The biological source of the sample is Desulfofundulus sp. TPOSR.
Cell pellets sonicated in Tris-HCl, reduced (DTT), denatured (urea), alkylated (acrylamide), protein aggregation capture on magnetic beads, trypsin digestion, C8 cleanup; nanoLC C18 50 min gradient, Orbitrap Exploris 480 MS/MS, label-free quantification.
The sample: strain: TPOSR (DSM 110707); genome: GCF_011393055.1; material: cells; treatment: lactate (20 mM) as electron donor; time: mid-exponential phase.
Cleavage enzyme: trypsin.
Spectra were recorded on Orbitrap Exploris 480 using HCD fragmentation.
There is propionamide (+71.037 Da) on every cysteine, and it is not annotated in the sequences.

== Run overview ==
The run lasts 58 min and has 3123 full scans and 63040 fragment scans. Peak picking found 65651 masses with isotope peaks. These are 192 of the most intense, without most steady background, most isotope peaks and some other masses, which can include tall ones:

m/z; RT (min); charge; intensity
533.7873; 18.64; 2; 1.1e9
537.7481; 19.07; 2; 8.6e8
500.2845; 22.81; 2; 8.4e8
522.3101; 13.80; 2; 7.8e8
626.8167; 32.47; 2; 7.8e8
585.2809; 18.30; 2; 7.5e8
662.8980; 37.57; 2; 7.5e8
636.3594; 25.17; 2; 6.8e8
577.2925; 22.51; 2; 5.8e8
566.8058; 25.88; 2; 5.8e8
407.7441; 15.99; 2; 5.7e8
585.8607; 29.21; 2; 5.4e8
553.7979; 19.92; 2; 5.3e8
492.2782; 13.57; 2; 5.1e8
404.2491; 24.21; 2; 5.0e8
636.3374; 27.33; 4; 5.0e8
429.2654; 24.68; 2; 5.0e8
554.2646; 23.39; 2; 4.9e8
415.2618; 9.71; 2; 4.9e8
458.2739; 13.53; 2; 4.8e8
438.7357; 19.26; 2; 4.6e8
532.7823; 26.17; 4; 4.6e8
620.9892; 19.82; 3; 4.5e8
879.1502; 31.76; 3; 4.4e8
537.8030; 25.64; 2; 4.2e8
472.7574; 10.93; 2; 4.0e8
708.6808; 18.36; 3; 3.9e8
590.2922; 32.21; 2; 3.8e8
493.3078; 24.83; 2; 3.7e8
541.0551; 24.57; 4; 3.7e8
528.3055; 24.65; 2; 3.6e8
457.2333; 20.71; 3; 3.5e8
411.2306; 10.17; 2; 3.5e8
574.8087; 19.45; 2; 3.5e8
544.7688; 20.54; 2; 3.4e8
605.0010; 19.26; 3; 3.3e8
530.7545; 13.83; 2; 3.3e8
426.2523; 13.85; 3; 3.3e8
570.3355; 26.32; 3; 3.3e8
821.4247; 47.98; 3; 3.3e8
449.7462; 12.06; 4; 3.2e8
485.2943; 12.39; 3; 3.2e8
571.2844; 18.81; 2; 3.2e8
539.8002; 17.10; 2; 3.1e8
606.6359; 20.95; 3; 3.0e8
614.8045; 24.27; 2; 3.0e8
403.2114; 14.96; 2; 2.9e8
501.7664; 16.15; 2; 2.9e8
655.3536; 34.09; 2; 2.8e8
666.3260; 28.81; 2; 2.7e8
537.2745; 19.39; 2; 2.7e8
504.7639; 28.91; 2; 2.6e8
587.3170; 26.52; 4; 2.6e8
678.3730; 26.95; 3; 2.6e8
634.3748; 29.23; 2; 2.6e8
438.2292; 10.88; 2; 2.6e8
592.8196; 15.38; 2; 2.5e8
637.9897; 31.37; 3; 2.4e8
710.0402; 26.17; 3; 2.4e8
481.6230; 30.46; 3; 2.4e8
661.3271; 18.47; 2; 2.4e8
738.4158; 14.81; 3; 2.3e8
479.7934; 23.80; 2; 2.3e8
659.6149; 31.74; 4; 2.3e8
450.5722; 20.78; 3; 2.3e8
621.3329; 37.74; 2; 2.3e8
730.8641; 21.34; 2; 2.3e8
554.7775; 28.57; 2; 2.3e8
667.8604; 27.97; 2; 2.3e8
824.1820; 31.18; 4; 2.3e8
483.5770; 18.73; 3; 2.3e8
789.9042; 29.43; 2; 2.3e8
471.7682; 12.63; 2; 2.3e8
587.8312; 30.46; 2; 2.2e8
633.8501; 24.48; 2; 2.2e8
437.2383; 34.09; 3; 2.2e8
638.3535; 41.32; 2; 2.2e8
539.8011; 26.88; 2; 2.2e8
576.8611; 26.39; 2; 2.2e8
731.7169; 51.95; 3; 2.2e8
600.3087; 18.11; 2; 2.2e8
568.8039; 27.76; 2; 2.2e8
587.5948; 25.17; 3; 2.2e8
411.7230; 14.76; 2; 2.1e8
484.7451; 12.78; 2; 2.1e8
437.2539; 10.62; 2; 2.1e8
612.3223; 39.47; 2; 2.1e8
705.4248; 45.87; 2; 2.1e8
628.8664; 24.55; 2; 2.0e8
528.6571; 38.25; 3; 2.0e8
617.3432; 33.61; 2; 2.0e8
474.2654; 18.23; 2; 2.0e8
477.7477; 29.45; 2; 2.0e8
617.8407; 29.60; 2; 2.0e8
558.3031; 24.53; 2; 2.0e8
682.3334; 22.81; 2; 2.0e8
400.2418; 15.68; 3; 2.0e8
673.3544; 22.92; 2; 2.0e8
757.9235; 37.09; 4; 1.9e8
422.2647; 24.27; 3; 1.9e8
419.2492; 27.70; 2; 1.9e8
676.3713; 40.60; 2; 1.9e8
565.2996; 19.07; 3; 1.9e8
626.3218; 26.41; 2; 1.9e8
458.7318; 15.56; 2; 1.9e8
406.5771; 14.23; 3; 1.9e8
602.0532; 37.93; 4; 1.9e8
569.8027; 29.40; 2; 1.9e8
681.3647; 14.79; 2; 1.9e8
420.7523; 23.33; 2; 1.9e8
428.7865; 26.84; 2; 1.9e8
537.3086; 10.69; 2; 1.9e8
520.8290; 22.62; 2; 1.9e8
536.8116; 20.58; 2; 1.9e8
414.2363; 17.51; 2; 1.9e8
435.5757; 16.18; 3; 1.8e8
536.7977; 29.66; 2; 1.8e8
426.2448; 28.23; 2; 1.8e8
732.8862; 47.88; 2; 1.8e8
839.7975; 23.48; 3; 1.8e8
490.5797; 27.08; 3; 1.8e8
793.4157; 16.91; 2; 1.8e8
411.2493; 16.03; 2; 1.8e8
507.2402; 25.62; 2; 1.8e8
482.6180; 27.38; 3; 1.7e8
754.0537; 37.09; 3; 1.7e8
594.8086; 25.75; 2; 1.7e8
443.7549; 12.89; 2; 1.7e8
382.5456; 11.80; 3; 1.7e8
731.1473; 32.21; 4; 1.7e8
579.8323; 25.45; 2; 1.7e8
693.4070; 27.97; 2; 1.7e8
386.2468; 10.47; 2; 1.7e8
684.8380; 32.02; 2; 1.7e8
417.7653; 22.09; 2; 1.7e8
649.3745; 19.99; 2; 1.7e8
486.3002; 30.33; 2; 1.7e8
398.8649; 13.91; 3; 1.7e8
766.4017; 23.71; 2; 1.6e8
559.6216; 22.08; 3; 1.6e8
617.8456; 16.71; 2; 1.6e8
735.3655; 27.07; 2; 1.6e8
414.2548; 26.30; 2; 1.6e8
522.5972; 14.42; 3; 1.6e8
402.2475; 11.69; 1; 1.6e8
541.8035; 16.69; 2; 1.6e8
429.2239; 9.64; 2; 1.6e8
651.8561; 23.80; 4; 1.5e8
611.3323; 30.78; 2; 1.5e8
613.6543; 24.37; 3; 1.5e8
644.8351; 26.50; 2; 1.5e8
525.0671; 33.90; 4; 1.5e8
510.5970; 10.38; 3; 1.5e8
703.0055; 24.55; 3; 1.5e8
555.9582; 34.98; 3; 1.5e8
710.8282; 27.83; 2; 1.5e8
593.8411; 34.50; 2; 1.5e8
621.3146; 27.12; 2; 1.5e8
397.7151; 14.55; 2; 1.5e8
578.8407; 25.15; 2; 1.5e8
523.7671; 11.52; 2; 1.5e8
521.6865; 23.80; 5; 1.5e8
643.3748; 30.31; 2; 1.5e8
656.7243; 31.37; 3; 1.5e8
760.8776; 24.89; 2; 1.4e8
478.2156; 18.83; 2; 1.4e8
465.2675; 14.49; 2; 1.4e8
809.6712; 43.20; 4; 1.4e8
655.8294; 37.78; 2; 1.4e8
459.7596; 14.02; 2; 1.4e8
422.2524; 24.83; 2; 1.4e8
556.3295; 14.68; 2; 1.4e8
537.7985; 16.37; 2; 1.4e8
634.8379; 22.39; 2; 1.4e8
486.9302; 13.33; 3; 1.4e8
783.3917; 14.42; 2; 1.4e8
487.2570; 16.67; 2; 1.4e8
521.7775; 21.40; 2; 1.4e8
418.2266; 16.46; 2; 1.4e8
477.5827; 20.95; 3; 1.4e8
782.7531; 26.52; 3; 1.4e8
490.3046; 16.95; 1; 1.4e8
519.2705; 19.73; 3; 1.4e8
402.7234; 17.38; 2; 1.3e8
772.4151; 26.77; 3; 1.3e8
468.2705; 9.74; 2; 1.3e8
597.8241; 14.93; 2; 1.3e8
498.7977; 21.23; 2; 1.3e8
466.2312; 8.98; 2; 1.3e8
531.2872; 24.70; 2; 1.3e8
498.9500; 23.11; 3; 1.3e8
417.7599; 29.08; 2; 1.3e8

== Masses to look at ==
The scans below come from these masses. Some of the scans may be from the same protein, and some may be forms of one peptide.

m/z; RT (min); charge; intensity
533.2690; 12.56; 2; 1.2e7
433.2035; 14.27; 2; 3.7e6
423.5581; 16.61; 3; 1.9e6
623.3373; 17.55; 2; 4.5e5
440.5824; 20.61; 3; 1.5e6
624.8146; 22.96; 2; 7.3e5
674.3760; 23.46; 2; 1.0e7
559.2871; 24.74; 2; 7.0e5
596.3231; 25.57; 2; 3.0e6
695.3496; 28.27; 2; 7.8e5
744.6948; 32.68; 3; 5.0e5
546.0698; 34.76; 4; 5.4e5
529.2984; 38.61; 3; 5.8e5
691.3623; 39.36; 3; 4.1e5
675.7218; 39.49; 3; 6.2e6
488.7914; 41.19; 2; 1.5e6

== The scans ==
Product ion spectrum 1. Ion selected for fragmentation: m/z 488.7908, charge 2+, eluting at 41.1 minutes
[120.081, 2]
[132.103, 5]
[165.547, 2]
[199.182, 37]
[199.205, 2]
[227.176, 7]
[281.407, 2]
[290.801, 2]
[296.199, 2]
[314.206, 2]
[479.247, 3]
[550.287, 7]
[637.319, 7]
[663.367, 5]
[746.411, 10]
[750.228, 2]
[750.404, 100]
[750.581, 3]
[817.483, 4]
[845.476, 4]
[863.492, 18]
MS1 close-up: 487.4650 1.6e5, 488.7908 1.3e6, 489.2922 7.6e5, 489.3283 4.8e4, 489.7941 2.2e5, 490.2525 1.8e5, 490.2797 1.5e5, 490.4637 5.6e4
Fragment ions: [(663.37, "y6+"), (750.40, "y7+ +S"), (863.49, "y8+ +L"), (227.18, "b2+ +IL"), (314.21, "b3+ +S"), (845.48, "y8-H2O+"), (296.20, "b3-H2O+"), (199.18, "a2+")]
Peptide candidates:
1. ILSTDKTAK 0.90
Source protein: DUF3794 domain-containing protein (GFC01_13330, A0A6N7IT41, Desulfofundulus thermobenzoicus)

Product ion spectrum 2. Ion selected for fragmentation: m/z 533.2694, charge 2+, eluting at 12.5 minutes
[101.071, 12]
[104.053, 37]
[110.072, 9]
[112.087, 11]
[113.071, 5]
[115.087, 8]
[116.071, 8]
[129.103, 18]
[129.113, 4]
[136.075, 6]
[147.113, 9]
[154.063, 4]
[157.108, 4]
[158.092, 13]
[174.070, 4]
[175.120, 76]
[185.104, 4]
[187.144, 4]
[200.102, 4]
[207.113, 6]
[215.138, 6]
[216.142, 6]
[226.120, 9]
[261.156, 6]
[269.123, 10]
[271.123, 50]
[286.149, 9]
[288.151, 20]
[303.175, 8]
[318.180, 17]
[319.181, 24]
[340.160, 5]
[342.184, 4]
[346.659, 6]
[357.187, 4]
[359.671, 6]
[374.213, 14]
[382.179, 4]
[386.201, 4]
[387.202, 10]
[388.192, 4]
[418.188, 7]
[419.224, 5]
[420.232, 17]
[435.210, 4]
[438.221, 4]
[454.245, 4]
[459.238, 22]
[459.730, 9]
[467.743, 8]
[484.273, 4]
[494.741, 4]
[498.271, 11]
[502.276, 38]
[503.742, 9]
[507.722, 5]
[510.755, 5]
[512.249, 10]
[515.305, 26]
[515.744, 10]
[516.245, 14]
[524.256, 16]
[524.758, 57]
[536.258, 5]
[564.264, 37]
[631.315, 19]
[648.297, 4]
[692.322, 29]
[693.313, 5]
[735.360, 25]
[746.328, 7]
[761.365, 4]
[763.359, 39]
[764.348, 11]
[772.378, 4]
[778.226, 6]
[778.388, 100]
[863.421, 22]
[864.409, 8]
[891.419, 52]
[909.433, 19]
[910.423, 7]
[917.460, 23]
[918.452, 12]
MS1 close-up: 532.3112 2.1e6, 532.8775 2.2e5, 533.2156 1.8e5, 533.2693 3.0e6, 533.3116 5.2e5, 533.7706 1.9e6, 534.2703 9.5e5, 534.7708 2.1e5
Fragment ions: [(175.12, "y1+ +R"), (303.18, "y2+ +Q"), (374.21, "y3+ +A"), (502.28, "y4+ +Q"), (631.32, "y5+ +E"), (778.39, "y6+ +F"), (467.74, "y7++ +R"), (288.15, "b2+ +MR"), (435.21, "b3+ +F"), (564.26, "b4+ +E"), (692.32, "b5+ +Q"), (346.66, "b5++"), (763.36, "b6+ +A"), (382.18, "b6++"), (891.42, "b7+ +Q"), (157.11, "y1-H2O+"), (158.09, "y1-NH3+"), (286.15, "y2-NH3+"), (357.19, "y3-NH3+"), (761.37, "y6-NH3+"), (917.46, "y7-NH3+"), (459.24, "y7-NH3++"), (271.12, "b2-NH3+"), (418.19, "b3-NH3+"), (746.33, "b6-NH3+"), (735.36, "a6+"), (863.42, "a7+"), (524.26, "p-H2O++"), (524.76, "p-NH3++"), (200.10, "internal QA"), (101.07, "imm(Q)"), (104.05, "imm(M)"), (112.09, "imm(R-NH3)"), (129.11, "imm(R)")]
Peptide candidates:
1. MRFEQAQR 0.99
Source protein: LL-diaminopimelate aminotransferase (dapL, A0A1M6BR64, Desulfofundulus thermosubterraneus)

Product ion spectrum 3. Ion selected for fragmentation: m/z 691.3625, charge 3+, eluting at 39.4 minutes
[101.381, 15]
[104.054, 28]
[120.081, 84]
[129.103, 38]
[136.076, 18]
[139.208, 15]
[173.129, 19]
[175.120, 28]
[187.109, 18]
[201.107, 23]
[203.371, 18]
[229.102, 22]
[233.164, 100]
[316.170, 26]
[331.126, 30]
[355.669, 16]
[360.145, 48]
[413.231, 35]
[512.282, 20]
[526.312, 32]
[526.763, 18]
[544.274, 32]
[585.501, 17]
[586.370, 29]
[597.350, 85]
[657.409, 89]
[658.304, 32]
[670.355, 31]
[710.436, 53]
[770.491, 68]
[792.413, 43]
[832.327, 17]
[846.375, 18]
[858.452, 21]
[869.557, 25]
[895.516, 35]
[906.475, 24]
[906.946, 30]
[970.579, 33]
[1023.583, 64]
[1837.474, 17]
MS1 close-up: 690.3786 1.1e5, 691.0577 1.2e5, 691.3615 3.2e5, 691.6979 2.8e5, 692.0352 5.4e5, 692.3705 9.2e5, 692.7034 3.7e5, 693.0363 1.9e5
Fragment ions: [(175.12, "y1+ +R"), (413.23, "y3+ +TH"), (526.31, "y4+ +I"), (597.35, "y5+ +A"), (710.44, "y6+ +I"), (895.52, "y8+ +GQ"), (1023.58, "y10+ +GA"), (670.36, "y13++ +ANM"), (792.41, "y15++ +MI"), (906.48, "y17++ +PM"), (233.16, "a2+"), (201.11, "internal PM-CO"), (229.10, "internal PM"), (316.17, "internal MIA"), (360.15, "internal PMM"), (104.05, "imm(M)"), (120.08, "imm(F)")]
Peptide candidates:
1. FIPMMIANMGAGQIAITHR 0.99
Source protein: 3-oxoacyl-[acyl-carrier-protein] synthase 2 (SAMN02745219_01232, A0A1M6EKQ5, Desulfofundulus thermosubterraneus)

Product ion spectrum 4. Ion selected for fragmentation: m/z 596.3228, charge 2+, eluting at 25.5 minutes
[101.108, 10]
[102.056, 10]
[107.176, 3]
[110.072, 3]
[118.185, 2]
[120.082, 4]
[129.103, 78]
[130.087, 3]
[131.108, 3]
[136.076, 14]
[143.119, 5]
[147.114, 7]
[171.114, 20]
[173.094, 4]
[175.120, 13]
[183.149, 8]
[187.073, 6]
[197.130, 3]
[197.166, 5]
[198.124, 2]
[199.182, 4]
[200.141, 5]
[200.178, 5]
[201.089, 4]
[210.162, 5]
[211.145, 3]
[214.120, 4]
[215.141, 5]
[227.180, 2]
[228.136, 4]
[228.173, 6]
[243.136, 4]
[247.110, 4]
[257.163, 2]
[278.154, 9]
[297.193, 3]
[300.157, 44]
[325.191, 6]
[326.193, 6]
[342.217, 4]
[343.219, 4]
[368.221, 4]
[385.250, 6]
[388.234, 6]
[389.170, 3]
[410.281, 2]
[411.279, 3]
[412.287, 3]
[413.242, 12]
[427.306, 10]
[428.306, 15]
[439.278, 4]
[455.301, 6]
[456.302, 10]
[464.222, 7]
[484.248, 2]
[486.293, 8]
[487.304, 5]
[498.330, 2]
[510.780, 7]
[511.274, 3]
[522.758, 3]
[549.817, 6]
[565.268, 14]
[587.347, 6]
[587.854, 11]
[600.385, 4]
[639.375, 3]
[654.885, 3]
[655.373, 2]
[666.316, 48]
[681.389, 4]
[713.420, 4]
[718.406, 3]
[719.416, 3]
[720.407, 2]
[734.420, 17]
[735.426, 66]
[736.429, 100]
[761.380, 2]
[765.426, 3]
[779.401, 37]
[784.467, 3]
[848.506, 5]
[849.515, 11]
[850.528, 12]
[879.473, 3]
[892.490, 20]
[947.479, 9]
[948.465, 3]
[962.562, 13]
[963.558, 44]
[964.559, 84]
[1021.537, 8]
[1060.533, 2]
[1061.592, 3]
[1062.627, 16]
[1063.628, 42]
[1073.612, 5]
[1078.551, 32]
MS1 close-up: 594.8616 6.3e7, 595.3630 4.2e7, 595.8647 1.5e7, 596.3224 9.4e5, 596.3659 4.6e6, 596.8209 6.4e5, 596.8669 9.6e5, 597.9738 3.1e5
Fragment ions: [(147.11, "y1+ +K"), (278.15, "y2+ +M"), (464.22, "y4+ +GE"), (565.27, "y5+ +T"), (666.32, "y6+ +T"), (779.40, "y7+ +I"), (892.49, "y8+ +L"), (1021.54, "y9+ +E"), (1078.55, "y10+ +G"), (171.11, "b2+ +IG"), (300.16, "b3+ +E"), (413.24, "b4+ +L"), (129.10, "y1-H2O+"), (130.09, "y1-NH3+"), (1060.53, "y10-H2O+"), (143.12, "a2+"), (385.25, "a4+"), (389.17, "internal TTGE"), (101.11, "imm(K)"), (102.06, "imm(E)")]
Peptide candidates:
1. IGELITTGEMK 0.99
Source protein: DNA-directed DNA polymerase (SAMN02745219_01380, A0A1M6F6J7, Desulfofundulus thermosubterraneus)
Likely also present: KVNIVVHGHNPLLSEM(+15.99)IVAAAR, 4+, precursor 596.84. Ions: y1+ 175.12, b2+ 228.17, b3+ 342.22, y4+ 388.23, b4+ 455.30, y5+ 487.30, y6+ 600.39

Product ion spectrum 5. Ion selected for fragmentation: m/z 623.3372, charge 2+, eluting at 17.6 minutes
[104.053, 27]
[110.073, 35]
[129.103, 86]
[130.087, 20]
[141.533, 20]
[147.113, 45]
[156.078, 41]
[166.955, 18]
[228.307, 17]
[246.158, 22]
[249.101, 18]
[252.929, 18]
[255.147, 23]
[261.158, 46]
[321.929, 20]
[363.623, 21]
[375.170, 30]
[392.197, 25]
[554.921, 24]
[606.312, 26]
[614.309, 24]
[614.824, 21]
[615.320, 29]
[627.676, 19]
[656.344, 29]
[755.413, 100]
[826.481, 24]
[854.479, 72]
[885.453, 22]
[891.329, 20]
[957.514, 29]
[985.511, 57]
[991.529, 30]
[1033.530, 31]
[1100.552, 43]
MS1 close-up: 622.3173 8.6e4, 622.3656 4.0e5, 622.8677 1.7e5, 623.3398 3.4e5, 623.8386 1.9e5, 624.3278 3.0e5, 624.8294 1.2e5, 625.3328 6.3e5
Fragment ions: [(147.11, "y1+ +K"), (261.16, "y2+ +N"), (392.20, "y3+ +M"), (656.34, "b6+"), (755.41, "b7+ +V"), (854.48, "b8+ +V"), (985.51, "b9+ +M"), (129.10, "y1-H2O+"), (130.09, "y1-NH3+"), (375.17, "y3-NH3+"), (826.48, "a8+"), (614.82, "p-NH3++"), (104.05, "imm(M)"), (615.32, "p-NH3++ isotope")]
Peptide candidates:
1. GDRVEVVVMNK 0.99
Source protein: S-layer homology domain-containing protein (SAMN02745219_02941, A0A1M6KQ64, Desulfofundulus thermosubterraneus)

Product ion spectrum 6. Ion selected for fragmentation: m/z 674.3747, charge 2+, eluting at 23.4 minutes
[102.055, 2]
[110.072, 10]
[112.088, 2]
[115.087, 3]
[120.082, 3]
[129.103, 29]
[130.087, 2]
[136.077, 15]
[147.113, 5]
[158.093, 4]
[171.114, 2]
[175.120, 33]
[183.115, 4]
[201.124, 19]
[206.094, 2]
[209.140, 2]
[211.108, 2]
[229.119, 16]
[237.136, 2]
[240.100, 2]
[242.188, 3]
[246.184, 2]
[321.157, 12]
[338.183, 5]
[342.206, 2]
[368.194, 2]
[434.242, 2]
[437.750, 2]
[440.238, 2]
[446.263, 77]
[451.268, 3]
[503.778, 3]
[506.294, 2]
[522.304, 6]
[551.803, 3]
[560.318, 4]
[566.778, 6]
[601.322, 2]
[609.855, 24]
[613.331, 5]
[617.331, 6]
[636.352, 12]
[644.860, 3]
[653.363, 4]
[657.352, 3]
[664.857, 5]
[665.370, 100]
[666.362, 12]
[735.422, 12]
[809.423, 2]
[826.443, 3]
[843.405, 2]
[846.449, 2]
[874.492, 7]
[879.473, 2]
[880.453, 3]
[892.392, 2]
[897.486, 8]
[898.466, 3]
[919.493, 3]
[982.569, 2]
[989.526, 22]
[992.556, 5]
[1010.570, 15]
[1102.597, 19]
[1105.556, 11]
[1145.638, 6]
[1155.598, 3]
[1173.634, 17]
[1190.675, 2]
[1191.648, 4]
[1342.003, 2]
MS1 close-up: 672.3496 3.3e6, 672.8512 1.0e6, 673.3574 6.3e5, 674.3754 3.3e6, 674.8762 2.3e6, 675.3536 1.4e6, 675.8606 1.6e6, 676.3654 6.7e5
Fragment ions: [(175.12, "y1+ +R"), (338.18, "y2+ +Y"), (451.27, "y3+ +L"), (522.30, "y4+ +A"), (636.35, "y5+ +N"), (735.42, "y6+ +V"), (446.26, "y7++ +R"), (503.78, "y8++ +D"), (560.32, "y9++ +I"), (609.86, "y10++ +V"), (229.12, "b2+ +EV"), (342.21, "b3+ +I"), (613.33, "b5+ +DR"), (826.44, "b7+ +VN"), (897.49, "b8+ +A"), (1010.57, "b9+ +L"), (1173.63, "b10+ +Y"), (158.09, "y1-NH3+"), (321.16, "y2-NH3+"), (434.24, "y3-NH3+"), (874.49, "y7-NH3+"), (437.75, "y7-NH3++"), (989.53, "y8-NH3+"), (1102.60, "y9-NH3+"), (551.80, "y9-NH3++"), (211.11, "b2-H2O+"), (809.42, "b7-NH3+"), (879.47, "b8-H2O+"), (880.45, "b8-NH3+"), (440.24, "b8-H2O++"), (992.56, "b9-H2O+"), (102.06, "a1+"), (201.12, "a2+"), (982.57, "a9+"), (1145.64, "a10+"), (665.37, "p-H2O++"), (112.09, "imm(R-NH3)"), (136.08, "imm(Y)")]
Peptide candidates:
1. EVIDRVNALYR 0.99
Source protein: LL-diaminopimelate aminotransferase (dapL, A0A1M6BR64, Desulfofundulus thermosubterraneus)

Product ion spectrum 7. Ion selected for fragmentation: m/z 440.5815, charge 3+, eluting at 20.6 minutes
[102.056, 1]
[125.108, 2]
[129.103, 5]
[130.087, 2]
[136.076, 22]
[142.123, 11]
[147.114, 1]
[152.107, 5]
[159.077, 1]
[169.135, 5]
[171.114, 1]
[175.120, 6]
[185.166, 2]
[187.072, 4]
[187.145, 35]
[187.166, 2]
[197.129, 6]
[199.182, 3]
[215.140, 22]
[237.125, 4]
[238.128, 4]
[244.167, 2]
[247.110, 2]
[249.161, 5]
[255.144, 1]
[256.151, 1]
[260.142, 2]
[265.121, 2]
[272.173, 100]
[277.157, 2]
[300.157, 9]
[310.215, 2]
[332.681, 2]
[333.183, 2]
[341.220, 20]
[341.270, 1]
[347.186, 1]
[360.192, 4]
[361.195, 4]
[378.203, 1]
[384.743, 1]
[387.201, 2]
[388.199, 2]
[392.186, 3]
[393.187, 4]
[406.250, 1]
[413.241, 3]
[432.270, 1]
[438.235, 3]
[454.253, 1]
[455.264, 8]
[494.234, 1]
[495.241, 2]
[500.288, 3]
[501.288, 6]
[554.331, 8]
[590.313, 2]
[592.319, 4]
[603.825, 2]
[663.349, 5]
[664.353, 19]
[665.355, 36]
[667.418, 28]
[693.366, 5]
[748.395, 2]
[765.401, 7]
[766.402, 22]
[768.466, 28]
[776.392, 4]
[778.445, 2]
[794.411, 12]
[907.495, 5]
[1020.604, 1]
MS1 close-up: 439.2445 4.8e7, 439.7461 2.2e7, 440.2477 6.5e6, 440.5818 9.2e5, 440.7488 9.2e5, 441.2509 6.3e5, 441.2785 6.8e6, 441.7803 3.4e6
Compared with scan 4, this peptide measures about 128.09 Da heavier. The peaks in common include scan 4's b2+, b3+, b4+ and y1+. Shifted by that mass: that scan's y2+ to 406.25 (y3+ here), y4+ to 592.32 (y5+ here), y5+ to 693.37 (y6+ here), y6+ to 794.41 (y7+ here), y7+ to 907.50 (y8+ here).
Fragment ions: [(147.11, "y1+ +K"), (406.25, "y3+ +MK"), (592.32, "y5+ +GE"), (693.37, "y6+ +T"), (347.19, "y6++"), (794.41, "y7+ +T"), (907.50, "y8+ +I"), (454.25, "y8++"), (603.83, "y11++ +GEL"), (171.11, "b2+ +IG"), (300.16, "b3+ +E"), (413.24, "b4+ +L"), (129.10, "y1-H2O+"), (130.09, "y1-NH3+"), (776.39, "y7-H2O+"), (102.06, "imm(E)")]
Peptide candidates:
1. IGELITTGEMKK 0.90
Source protein: DNA-directed DNA polymerase (SAMN02745219_01380, A0A1M6F6J7, Desulfofundulus thermosubterraneus)
Likely also present: LTYIDPR, 2+, precursor 439.24. Ions: y1+ 175.12, b2+ 215.14, y2+ 272.17, b3+ 378.20, y3+ 387.20, y4+ 500.29, y5+ 663.35

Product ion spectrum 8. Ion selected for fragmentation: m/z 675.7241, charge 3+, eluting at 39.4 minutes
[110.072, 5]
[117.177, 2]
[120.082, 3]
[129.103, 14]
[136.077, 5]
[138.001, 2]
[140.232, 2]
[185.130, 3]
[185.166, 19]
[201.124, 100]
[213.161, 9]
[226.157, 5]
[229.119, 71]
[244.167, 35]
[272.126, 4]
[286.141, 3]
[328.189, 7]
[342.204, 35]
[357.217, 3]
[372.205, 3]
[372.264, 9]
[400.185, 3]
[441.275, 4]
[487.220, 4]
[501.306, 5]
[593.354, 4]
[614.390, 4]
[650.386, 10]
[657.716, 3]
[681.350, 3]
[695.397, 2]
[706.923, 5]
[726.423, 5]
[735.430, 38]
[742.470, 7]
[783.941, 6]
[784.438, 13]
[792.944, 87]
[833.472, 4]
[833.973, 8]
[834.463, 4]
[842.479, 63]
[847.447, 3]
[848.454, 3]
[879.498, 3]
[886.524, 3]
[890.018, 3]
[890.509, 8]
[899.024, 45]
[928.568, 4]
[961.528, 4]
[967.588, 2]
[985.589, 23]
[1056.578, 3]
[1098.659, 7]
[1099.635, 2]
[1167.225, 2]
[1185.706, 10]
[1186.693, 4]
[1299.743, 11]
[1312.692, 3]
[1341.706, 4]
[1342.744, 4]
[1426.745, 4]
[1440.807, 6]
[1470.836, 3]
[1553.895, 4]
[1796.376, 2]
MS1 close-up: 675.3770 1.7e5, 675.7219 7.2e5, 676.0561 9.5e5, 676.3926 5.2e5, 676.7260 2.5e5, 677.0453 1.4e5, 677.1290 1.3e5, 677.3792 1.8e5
Fragment ions: [(244.17, "y2+ +PK"), (372.26, "y3+ +K"), (501.31, "y4+ +E"), (614.39, "y5+ +L"), (928.57, "y7+ +WK"), (985.59, "y8+ +G"), (1185.71, "y10+ +SL"), (593.35, "y10++"), (1299.74, "y11+ +N"), (706.92, "y12++ +L"), (735.43, "y13++ +G"), (792.94, "y14++ +D"), (842.48, "y15++ +V"), (899.02, "y16++ +L"), (229.12, "b2+ +DI"), (342.20, "b3+ +L"), (441.28, "b4+ +V"), (129.10, "y1-H2O+"), (226.16, "y2-H2O+"), (726.42, "y13-H2O++"), (783.94, "y14-H2O++"), (784.44, "y14-NH3++"), (833.47, "y15-H2O++"), (833.97, "y15-NH3++"), (890.02, "y16-H2O++"), (890.51, "y16-NH3++"), (201.12, "a2+"), (185.17, "internal LV-CO"), (213.16, "internal LV"), (272.13, "internal VDG"), (286.14, "internal DGL"), (328.19, "internal LVD"), (372.21, "internal GWK"), (400.19, "internal DGLN")]
Peptide candidates:
1. DILVDGLNSLGWKLEKPK 0.99
Source protein: LL-diaminopimelate aminotransferase (dapL, A0A1M6BR64, Desulfofundulus thermosubterraneus)

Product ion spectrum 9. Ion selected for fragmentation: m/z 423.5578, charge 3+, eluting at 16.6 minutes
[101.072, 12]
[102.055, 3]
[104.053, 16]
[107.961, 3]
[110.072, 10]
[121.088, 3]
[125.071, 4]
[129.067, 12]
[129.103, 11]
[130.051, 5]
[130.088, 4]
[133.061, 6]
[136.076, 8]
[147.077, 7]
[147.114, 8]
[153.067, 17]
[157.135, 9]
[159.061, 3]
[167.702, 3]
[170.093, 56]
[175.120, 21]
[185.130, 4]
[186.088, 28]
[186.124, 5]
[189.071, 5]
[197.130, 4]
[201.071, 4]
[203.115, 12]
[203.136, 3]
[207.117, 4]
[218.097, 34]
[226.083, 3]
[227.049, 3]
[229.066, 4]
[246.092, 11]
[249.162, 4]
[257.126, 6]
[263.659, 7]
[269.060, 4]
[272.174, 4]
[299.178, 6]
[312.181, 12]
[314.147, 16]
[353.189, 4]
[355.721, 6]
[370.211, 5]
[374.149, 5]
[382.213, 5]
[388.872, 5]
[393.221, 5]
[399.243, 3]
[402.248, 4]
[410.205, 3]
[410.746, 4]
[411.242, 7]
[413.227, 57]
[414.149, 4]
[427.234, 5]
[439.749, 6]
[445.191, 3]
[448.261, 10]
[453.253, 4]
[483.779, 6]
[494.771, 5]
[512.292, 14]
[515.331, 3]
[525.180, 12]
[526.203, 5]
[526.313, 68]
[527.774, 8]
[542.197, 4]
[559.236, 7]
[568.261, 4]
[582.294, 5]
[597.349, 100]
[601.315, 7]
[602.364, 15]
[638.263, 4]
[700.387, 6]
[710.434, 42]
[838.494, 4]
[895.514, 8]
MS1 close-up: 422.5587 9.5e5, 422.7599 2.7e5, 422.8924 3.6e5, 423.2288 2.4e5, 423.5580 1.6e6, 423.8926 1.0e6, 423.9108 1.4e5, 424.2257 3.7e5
Against scan 3, this peptide measures about 803.41 Da lighter. The peaks in common include scan 3's y1+, y3+, y4+, y5+, y6+ and y8+.
Fragment ions: [(175.12, "y1+ +R"), (312.18, "y2+ +H"), (413.23, "y3+ +T"), (207.12, "y3++"), (526.31, "y4+ +I"), (263.66, "y4++"), (597.35, "y5+ +A"), (299.18, "y5++"), (710.43, "y6+ +I"), (355.72, "y6++"), (838.49, "y7+ +Q"), (895.51, "y8+ +G"), (448.26, "y8++"), (483.78, "y9++ +A"), (512.29, "y10++ +G"), (246.09, "b2+ +NM"), (374.15, "b4+ +GA"), (559.24, "b6+ +GQ"), (410.75, "y7-H2O++"), (411.24, "y7-NH3++"), (439.75, "y8-NH3++"), (229.07, "b2-NH3+"), (414.15, "b5-NH3+"), (218.10, "a2+"), (129.07, "internal GA"), (157.14, "internal IA-CO"), (185.13, "internal IA"), (186.09, "internal GQ"), (189.07, "internal MG"), (257.13, "internal AGQ"), (314.15, "internal GAGQ"), (370.21, "internal AGQI"), (101.07, "imm(Q)"), (104.05, "imm(M)"), (110.07, "imm(H)")]
Peptide candidates:
1. NMGAGQIAITHR 0.99
Source protein: 3-oxoacyl-[acyl-carrier-protein] synthase 2 (SAMN02745219_01232, A0A1M6EKQ5, Desulfofundulus thermosubterraneus)

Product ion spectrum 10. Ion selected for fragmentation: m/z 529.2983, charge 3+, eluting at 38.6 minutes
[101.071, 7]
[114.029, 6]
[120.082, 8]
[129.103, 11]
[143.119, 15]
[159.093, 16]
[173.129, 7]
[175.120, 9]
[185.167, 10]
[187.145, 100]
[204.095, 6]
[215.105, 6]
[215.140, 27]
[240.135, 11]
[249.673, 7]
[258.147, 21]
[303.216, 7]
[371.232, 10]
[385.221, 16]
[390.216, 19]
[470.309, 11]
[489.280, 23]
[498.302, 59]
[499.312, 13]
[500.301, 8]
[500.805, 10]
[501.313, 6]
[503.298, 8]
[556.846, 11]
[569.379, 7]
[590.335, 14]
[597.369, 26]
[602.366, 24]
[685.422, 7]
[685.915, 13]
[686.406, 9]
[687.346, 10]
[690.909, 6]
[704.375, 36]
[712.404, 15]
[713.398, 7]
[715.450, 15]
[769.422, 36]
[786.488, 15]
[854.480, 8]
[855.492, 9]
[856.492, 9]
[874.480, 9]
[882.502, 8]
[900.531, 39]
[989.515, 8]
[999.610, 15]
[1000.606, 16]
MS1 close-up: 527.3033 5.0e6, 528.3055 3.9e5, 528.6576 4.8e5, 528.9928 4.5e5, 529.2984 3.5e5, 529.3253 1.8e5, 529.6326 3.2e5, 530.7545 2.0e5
Fragment ions: [(390.22, "y3+ +GWK"), (503.30, "y4+ +L"), (590.34, "y5+ +S"), (704.38, "y6+ +N"), (874.48, "y8+ +GL"), (989.52, "y9+ +D"), (385.22, "b3+ +RDI"), (498.30, "b4+ +L"), (597.37, "b5+ +V"), (712.40, "b6+ +D"), (769.42, "b7+ +G"), (882.50, "b8+ +L"), (129.10, "y1-H2O+"), (687.35, "y6-NH3+"), (470.31, "a4+"), (569.38, "a5+"), (240.14, "internal SLG-H2O"), (258.15, "internal SLG"), (159.09, "imm(W)")]
Peptide candidates:
1. RDILVDGLNSLGWK 0.99
Source protein: LL-diaminopimelate aminotransferase (dapL, A0A1M6BR64, Desulfofundulus thermosubterraneus)
Likely also present: TLTGVLVNAIIGEKR, 3+, precursor 528.66. Ions: y1+ 175.12, b2+ 215.14, y2+ 303.22, y4+ 489.28, y5+ 602.37, y6+ 715.45, y7+ 786.49, y8+ 900.53

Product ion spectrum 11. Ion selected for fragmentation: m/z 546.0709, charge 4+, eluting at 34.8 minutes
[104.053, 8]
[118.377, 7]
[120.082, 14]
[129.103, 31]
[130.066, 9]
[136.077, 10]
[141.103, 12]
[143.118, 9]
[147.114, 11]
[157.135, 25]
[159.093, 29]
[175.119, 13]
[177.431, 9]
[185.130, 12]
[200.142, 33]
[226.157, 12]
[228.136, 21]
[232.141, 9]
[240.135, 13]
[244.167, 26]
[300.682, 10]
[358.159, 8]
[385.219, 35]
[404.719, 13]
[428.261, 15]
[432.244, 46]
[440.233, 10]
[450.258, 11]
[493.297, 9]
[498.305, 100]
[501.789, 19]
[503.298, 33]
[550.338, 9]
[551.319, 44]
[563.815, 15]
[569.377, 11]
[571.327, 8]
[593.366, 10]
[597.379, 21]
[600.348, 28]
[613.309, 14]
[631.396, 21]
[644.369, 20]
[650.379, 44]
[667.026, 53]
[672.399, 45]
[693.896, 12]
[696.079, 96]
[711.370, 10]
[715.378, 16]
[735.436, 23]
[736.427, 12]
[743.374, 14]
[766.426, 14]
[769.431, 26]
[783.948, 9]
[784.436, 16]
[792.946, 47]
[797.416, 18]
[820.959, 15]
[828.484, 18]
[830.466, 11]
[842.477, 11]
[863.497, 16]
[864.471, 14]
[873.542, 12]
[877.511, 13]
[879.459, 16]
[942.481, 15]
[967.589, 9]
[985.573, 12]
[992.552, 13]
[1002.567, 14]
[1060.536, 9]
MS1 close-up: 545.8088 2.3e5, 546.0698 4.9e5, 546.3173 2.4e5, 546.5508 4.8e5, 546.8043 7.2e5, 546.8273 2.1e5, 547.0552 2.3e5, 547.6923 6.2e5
Against scan 8, the neutral mass is about 156.10 Da heavier. Shared peaks include that scan's y2+, y8+, y10++, y13++, y14++ and y15++. Moved by the same mass: scan 8's b2+ to 385.22 (b3+ here), b3+ to 498.31 (b4+ here), b4+ to 597.38 (b5+ here).
Fragment ions: [(147.11, "y1+ +K"), (244.17, "y2+ +P"), (985.57, "y8+"), (493.30, "y8++"), (593.37, "y10++ +SL"), (650.38, "y11++ +N"), (735.44, "y13++ +GL"), (792.95, "y14++ +D"), (842.48, "y15++ +V"), (385.22, "b3+ +RDI"), (498.31, "b4+ +L"), (597.38, "b5+ +V"), (769.43, "b7+ +DG"), (784.44, "b14++"), (129.10, "y1-H2O+"), (226.16, "y2-H2O+"), (967.59, "y8-H2O+"), (783.95, "y14-H2O++"), (569.38, "a5+"), (159.09, "imm(W)")]
Peptide candidates:
1. RDILVDGLNSLGWKLEKPK 0.99
Source protein: LL-diaminopimelate aminotransferase (dapL, A0A1M6BR64, Desulfofundulus thermosubterraneus)

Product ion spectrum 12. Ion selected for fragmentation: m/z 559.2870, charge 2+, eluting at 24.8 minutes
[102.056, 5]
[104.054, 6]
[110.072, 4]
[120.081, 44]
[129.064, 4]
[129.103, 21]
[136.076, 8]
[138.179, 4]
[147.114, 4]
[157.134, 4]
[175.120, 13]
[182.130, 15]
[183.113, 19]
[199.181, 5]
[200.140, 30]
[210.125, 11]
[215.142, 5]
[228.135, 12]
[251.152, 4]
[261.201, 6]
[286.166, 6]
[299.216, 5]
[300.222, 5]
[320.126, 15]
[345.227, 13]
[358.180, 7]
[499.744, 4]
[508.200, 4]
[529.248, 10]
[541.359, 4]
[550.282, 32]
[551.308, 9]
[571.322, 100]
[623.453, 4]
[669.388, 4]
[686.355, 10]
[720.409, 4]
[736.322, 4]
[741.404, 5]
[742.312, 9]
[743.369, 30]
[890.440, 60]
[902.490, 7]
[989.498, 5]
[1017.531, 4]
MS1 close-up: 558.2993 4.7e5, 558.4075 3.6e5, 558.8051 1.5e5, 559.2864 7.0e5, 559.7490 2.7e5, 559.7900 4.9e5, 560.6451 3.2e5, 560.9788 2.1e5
Fragment ions: [(175.12, "y1+ +R"), (345.23, "y3+ +GL"), (571.32, "y5+ +PE"), (286.17, "y5++"), (686.36, "y6+ +D"), (743.37, "y7+ +G"), (890.44, "y8+ +F"), (989.50, "y9+ +V"), (228.14, "b2+ +QV"), (210.13, "b2-H2O+"), (358.18, "b3-NH3+"), (529.25, "b5-H2O+"), (200.14, "a2+"), (550.28, "p-H2O++"), (320.13, "internal FGD"), (102.06, "imm(E)"), (120.08, "imm(F)")]
Peptide candidates:
1. QVFGDPEGLR 0.99
Source protein: Energy-coupling factor transporter ATP-binding protein EcfA2 (SAMN02745219_01695, A0A1M6GAQ0, Desulfofundulus thermosubterraneus)

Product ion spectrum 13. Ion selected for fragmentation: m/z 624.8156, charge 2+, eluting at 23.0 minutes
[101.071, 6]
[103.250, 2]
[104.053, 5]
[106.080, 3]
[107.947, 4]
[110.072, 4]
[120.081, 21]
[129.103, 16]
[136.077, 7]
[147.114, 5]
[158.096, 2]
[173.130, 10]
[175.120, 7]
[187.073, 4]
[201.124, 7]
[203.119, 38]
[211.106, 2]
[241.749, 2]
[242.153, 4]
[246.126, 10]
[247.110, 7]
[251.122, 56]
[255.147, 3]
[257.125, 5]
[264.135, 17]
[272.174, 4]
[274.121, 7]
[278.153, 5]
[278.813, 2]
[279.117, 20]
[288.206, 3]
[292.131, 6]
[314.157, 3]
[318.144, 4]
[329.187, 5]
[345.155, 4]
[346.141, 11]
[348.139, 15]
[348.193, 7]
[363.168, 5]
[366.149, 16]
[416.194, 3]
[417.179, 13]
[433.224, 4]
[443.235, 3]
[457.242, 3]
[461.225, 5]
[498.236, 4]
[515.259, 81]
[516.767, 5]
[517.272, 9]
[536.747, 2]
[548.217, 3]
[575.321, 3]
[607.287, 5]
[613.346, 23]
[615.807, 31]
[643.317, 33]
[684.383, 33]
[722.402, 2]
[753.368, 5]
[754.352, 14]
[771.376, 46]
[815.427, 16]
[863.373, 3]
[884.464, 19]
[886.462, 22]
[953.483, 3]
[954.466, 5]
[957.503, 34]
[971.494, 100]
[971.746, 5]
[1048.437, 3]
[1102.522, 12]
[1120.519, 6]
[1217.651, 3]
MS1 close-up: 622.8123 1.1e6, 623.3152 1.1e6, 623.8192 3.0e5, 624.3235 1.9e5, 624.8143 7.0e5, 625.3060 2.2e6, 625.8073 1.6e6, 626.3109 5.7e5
Fragment ions: [(175.12, "y1+ +R"), (272.17, "y2+ +P"), (443.24, "y4+ +NG"), (613.35, "y6+ +GL"), (684.38, "y7+ +A"), (815.43, "y8+ +M"), (886.46, "y9+ +A"), (957.50, "y10+ +A"), (292.13, "b2+ +QY"), (363.17, "b3+ +A"), (255.15, "y2-NH3+"), (274.12, "b2-H2O+"), (345.16, "b3-H2O+"), (346.14, "b3-NH3+"), (416.19, "b4-H2O+"), (417.18, "b4-NH3+"), (548.22, "b5-NH3+"), (101.07, "a1+"), (264.14, "a2+"), (615.81, "p-H2O++"), (242.15, "internal AGL"), (104.05, "imm(M)"), (136.08, "imm(Y)")]
Peptide candidates:
1. QYAAMAGLNGPR 0.99
Source protein: LL-diaminopimelate aminotransferase (dapL, A0A1M6BR64, Desulfofundulus thermosubterraneus)

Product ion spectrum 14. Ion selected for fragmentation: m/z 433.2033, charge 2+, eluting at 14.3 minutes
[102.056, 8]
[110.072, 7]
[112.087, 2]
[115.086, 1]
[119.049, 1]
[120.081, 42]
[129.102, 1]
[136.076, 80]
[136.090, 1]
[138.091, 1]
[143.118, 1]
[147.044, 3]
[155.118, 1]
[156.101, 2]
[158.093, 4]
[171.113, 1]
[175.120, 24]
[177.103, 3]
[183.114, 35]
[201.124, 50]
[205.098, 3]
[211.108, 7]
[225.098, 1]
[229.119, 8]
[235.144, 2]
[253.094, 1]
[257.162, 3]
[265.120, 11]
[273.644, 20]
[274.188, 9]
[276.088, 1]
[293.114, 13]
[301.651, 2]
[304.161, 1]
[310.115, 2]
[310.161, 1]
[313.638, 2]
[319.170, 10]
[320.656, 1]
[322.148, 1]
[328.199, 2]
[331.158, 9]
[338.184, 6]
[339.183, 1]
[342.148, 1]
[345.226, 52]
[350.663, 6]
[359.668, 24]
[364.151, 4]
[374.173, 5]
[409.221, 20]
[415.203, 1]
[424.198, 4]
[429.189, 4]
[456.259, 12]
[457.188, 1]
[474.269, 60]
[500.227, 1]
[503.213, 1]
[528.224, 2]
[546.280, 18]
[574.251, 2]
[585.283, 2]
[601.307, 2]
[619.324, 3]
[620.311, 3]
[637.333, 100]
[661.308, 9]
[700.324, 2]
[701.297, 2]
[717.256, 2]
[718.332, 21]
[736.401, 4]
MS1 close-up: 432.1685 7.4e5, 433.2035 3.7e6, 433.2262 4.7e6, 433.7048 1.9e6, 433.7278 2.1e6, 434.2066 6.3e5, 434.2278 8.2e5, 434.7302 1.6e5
Fragment ions: [(175.12, "y1+ +R"), (338.18, "y2+ +Y"), (409.22, "y3+ +A"), (546.28, "y4+ +H"), (273.64, "y4++"), (661.31, "y5+ +D"), (331.16, "y5++"), (718.33, "y6+ +G"), (359.67, "y6++"), (205.10, "b2+ +FG"), (457.19, "b4+ +DH"), (528.22, "b5+ +A"), (158.09, "y1-NH3+"), (322.15, "y5-H2O++"), (700.32, "y6-H2O+"), (701.30, "y6-NH3+"), (350.66, "y6-H2O++"), (177.10, "a2+"), (429.19, "a4+"), (500.23, "a5+"), (424.20, "p-H2O++"), (225.10, "internal DH-CO"), (253.09, "internal DH"), (310.12, "internal GDH"), (110.07, "imm(H)"), (112.09, "imm(R-NH3)"), (120.08, "imm(F)"), (136.08, "imm(Y)")]
Peptide candidates:
1. FGDHAYR 0.99
Source protein: 3-oxoacyl-[acyl-carrier-protein] synthase 2 (SAMN02745219_01232, A0A1M6EKQ5, Desulfofundulus thermosubterraneus)

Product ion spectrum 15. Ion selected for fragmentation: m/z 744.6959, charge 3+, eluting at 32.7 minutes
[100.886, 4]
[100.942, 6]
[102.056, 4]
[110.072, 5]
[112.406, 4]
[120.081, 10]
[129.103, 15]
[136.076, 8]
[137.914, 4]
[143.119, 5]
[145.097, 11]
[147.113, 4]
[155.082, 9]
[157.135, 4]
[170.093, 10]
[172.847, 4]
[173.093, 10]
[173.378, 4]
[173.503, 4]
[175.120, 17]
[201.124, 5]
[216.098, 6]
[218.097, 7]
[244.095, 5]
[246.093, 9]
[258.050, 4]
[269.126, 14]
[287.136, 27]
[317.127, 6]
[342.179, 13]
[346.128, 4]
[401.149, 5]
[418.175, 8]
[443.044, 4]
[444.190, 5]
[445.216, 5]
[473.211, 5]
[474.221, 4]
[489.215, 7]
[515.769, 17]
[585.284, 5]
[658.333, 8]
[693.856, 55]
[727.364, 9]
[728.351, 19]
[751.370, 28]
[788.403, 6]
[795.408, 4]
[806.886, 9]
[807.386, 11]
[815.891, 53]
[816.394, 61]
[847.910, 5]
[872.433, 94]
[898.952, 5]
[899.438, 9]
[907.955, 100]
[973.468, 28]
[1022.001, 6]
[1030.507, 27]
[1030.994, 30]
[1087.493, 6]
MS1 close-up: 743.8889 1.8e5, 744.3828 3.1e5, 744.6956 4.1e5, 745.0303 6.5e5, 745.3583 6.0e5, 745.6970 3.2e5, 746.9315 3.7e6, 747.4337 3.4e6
Fragment ions: [(175.12, "y1+ +R"), (788.40, "y6+"), (515.77, "y8++ +LE"), (658.33, "y11++ +GLD"), (693.86, "y12++ +A"), (751.37, "y13++ +D"), (815.89, "y14++ +E"), (872.43, "y15++ +L"), (907.96, "y16++ +A"), (973.47, "y17++ +M"), (173.09, "b2+ +AT"), (287.14, "b3+ +N"), (418.18, "b4+ +M"), (489.22, "b5+ +A"), (899.44, "y7-H2O+"), (806.89, "y14-H2O++"), (898.95, "y16-H2O++"), (155.08, "b2-H2O+"), (269.13, "b3-H2O+"), (401.15, "b4-NH3+"), (145.10, "a2+"), (216.10, "internal TN"), (218.10, "internal NM-CO"), (244.10, "internal DAG"), (246.09, "internal NM"), (317.13, "internal NMA"), (445.22, "internal MALE"), (102.06, "imm(E)"), (807.39, "y14-H2O++ isotope"), (816.39, "y14++ isotope")]
Peptide candidates:
1. ATNMALEDAGLDLEQVDRDR 0.99
Source protein: 3-oxoacyl-[acyl-carrier-protein] synthase 2 (SAMN02745219_01232, A0A1M6EKQ5, Desulfofundulus thermosubterraneus)

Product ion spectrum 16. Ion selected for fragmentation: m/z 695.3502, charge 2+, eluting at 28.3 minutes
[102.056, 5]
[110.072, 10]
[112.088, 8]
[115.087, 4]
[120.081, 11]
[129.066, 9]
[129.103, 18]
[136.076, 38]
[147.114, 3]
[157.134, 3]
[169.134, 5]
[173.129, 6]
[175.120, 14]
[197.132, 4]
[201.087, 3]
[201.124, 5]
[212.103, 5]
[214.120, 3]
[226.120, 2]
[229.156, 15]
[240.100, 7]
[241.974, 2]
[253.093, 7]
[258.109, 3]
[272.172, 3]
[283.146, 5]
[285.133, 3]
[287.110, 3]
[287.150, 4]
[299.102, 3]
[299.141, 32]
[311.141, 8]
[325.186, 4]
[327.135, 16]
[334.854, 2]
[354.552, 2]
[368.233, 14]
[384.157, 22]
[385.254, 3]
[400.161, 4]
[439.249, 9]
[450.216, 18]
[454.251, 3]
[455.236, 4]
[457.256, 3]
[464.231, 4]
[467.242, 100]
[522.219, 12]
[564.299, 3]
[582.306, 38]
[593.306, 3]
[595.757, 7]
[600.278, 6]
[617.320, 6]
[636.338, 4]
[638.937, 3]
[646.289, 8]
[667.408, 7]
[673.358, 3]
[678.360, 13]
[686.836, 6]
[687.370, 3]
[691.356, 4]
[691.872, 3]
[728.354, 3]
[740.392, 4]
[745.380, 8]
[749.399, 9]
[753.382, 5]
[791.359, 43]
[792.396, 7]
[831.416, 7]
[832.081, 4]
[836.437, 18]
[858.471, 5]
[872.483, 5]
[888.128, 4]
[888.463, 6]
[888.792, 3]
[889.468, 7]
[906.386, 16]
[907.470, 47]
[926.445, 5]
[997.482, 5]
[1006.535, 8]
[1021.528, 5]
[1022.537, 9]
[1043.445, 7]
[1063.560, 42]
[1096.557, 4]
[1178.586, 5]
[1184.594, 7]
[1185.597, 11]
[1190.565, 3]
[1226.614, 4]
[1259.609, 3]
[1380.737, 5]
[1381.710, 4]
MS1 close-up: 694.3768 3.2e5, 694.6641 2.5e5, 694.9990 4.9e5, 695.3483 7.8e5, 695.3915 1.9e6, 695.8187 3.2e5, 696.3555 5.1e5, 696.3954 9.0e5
Fragment ions: [(175.12, "y1+ +R"), (464.23, "y4+ +GTM"), (678.36, "y6+ +TL"), (749.40, "y7+ +A"), (836.44, "y8+ +S"), (907.47, "y9+ +A"), (1006.54, "y10+ +V"), (1063.56, "y11+ +G"), (1226.61, "y12+ +Y"), (327.14, "b2+ +YY"), (384.16, "b3+ +G"), (889.47, "y9-H2O+"), (299.14, "a2+"), (686.84, "p-NH3++"), (112.09, "imm(R-NH3)"), (136.08, "imm(Y)")]
Peptide candidates:
1. YYGVASATLGTMR 0.99
Source protein: MFS transporter (GFC01_01095, A0A6N7IMK9, Desulfofundulus thermobenzoicus)
Likely also present: EQSNENPVYYIQYAHAR, 3+, precursor 694.67. Ions: b2+ 258.11, y4+ 454.25, y5+ 617.32, y6+ 745.38, y8+ 1021.53, y9+ 1184.59

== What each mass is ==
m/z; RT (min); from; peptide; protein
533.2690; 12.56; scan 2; MRFEQAQR; dapL
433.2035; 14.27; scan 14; FGDHAYR; 3-oxoacyl-[acyl-carrier-protein] synthase 2 (A0A1M6EKQ5)
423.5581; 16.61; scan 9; NMGAGQIAITHR; 3-oxoacyl-[acyl-carrier-protein] synthase 2 (A0A1M6EKQ5)
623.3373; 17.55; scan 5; GDRVEVVVMNK; S-layer homology domain-containing protein (A0A1M6KQ64)
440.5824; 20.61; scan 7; IGELITTGEMKK; DNA-directed DNA polymerase (A0A1M6F6J7)
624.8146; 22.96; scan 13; QYAAMAGLNGPR; dapL
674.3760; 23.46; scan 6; EVIDRVNALYR; dapL
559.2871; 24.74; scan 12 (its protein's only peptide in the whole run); QVFGDPEGLR; Energy-coupling factor transporter ATP-binding protein EcfA2 (A0A1M6GAQ0) (rests on one peptide)
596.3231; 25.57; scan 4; IGELITTGEMK; DNA-directed DNA polymerase (A0A1M6F6J7)
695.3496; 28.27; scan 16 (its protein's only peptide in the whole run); YYGVASATLGTMR; MFS transporter (A0A6N7IMK9) (rests on one peptide)
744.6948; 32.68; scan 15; ATNMALEDAGLDLEQVDRDR; 3-oxoacyl-[acyl-carrier-protein] synthase 2 (A0A1M6EKQ5)
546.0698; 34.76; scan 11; RDILVDGLNSLGWKLEKPK; dapL
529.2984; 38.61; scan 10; RDILVDGLNSLGWK; dapL
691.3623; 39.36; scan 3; FIPMMIANMGAGQIAITHR; 3-oxoacyl-[acyl-carrier-protein] synthase 2 (A0A1M6EKQ5)
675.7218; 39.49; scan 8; DILVDGLNSLGWKLEKPK; dapL
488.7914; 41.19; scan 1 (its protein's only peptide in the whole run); ILSTDKTAK; DUF3794 domain-containing protein (A0A6N7IT41) (rests on one peptide)

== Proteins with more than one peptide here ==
- Scans 2, 6, 8, 10, 11 and 13: 6 peptides of LL-diaminopimelate aminotransferase (dapL, A0A1M6BR64, Desulfofundulus thermosubterraneus). These scans cover residues 1-8, 278-300 and 303-321 of its 392 residues.
- Scans 3, 9, 14 and 15: 4 peptides of 3-oxoacyl-[acyl-carrier-protein] synthase 2 (SAMN02745219_01232, A0A1M6EKQ5, Desulfofundulus thermosubterraneus). These scans cover residues 80-99, 133-151 and 322-328 of its 411 residues.
- Scans 4 and 7: 2 peptides of DNA-directed DNA polymerase (SAMN02745219_01380, A0A1M6F6J7, Desulfofundulus thermosubterraneus). These scans cover residues 67-78 of its 593 residues.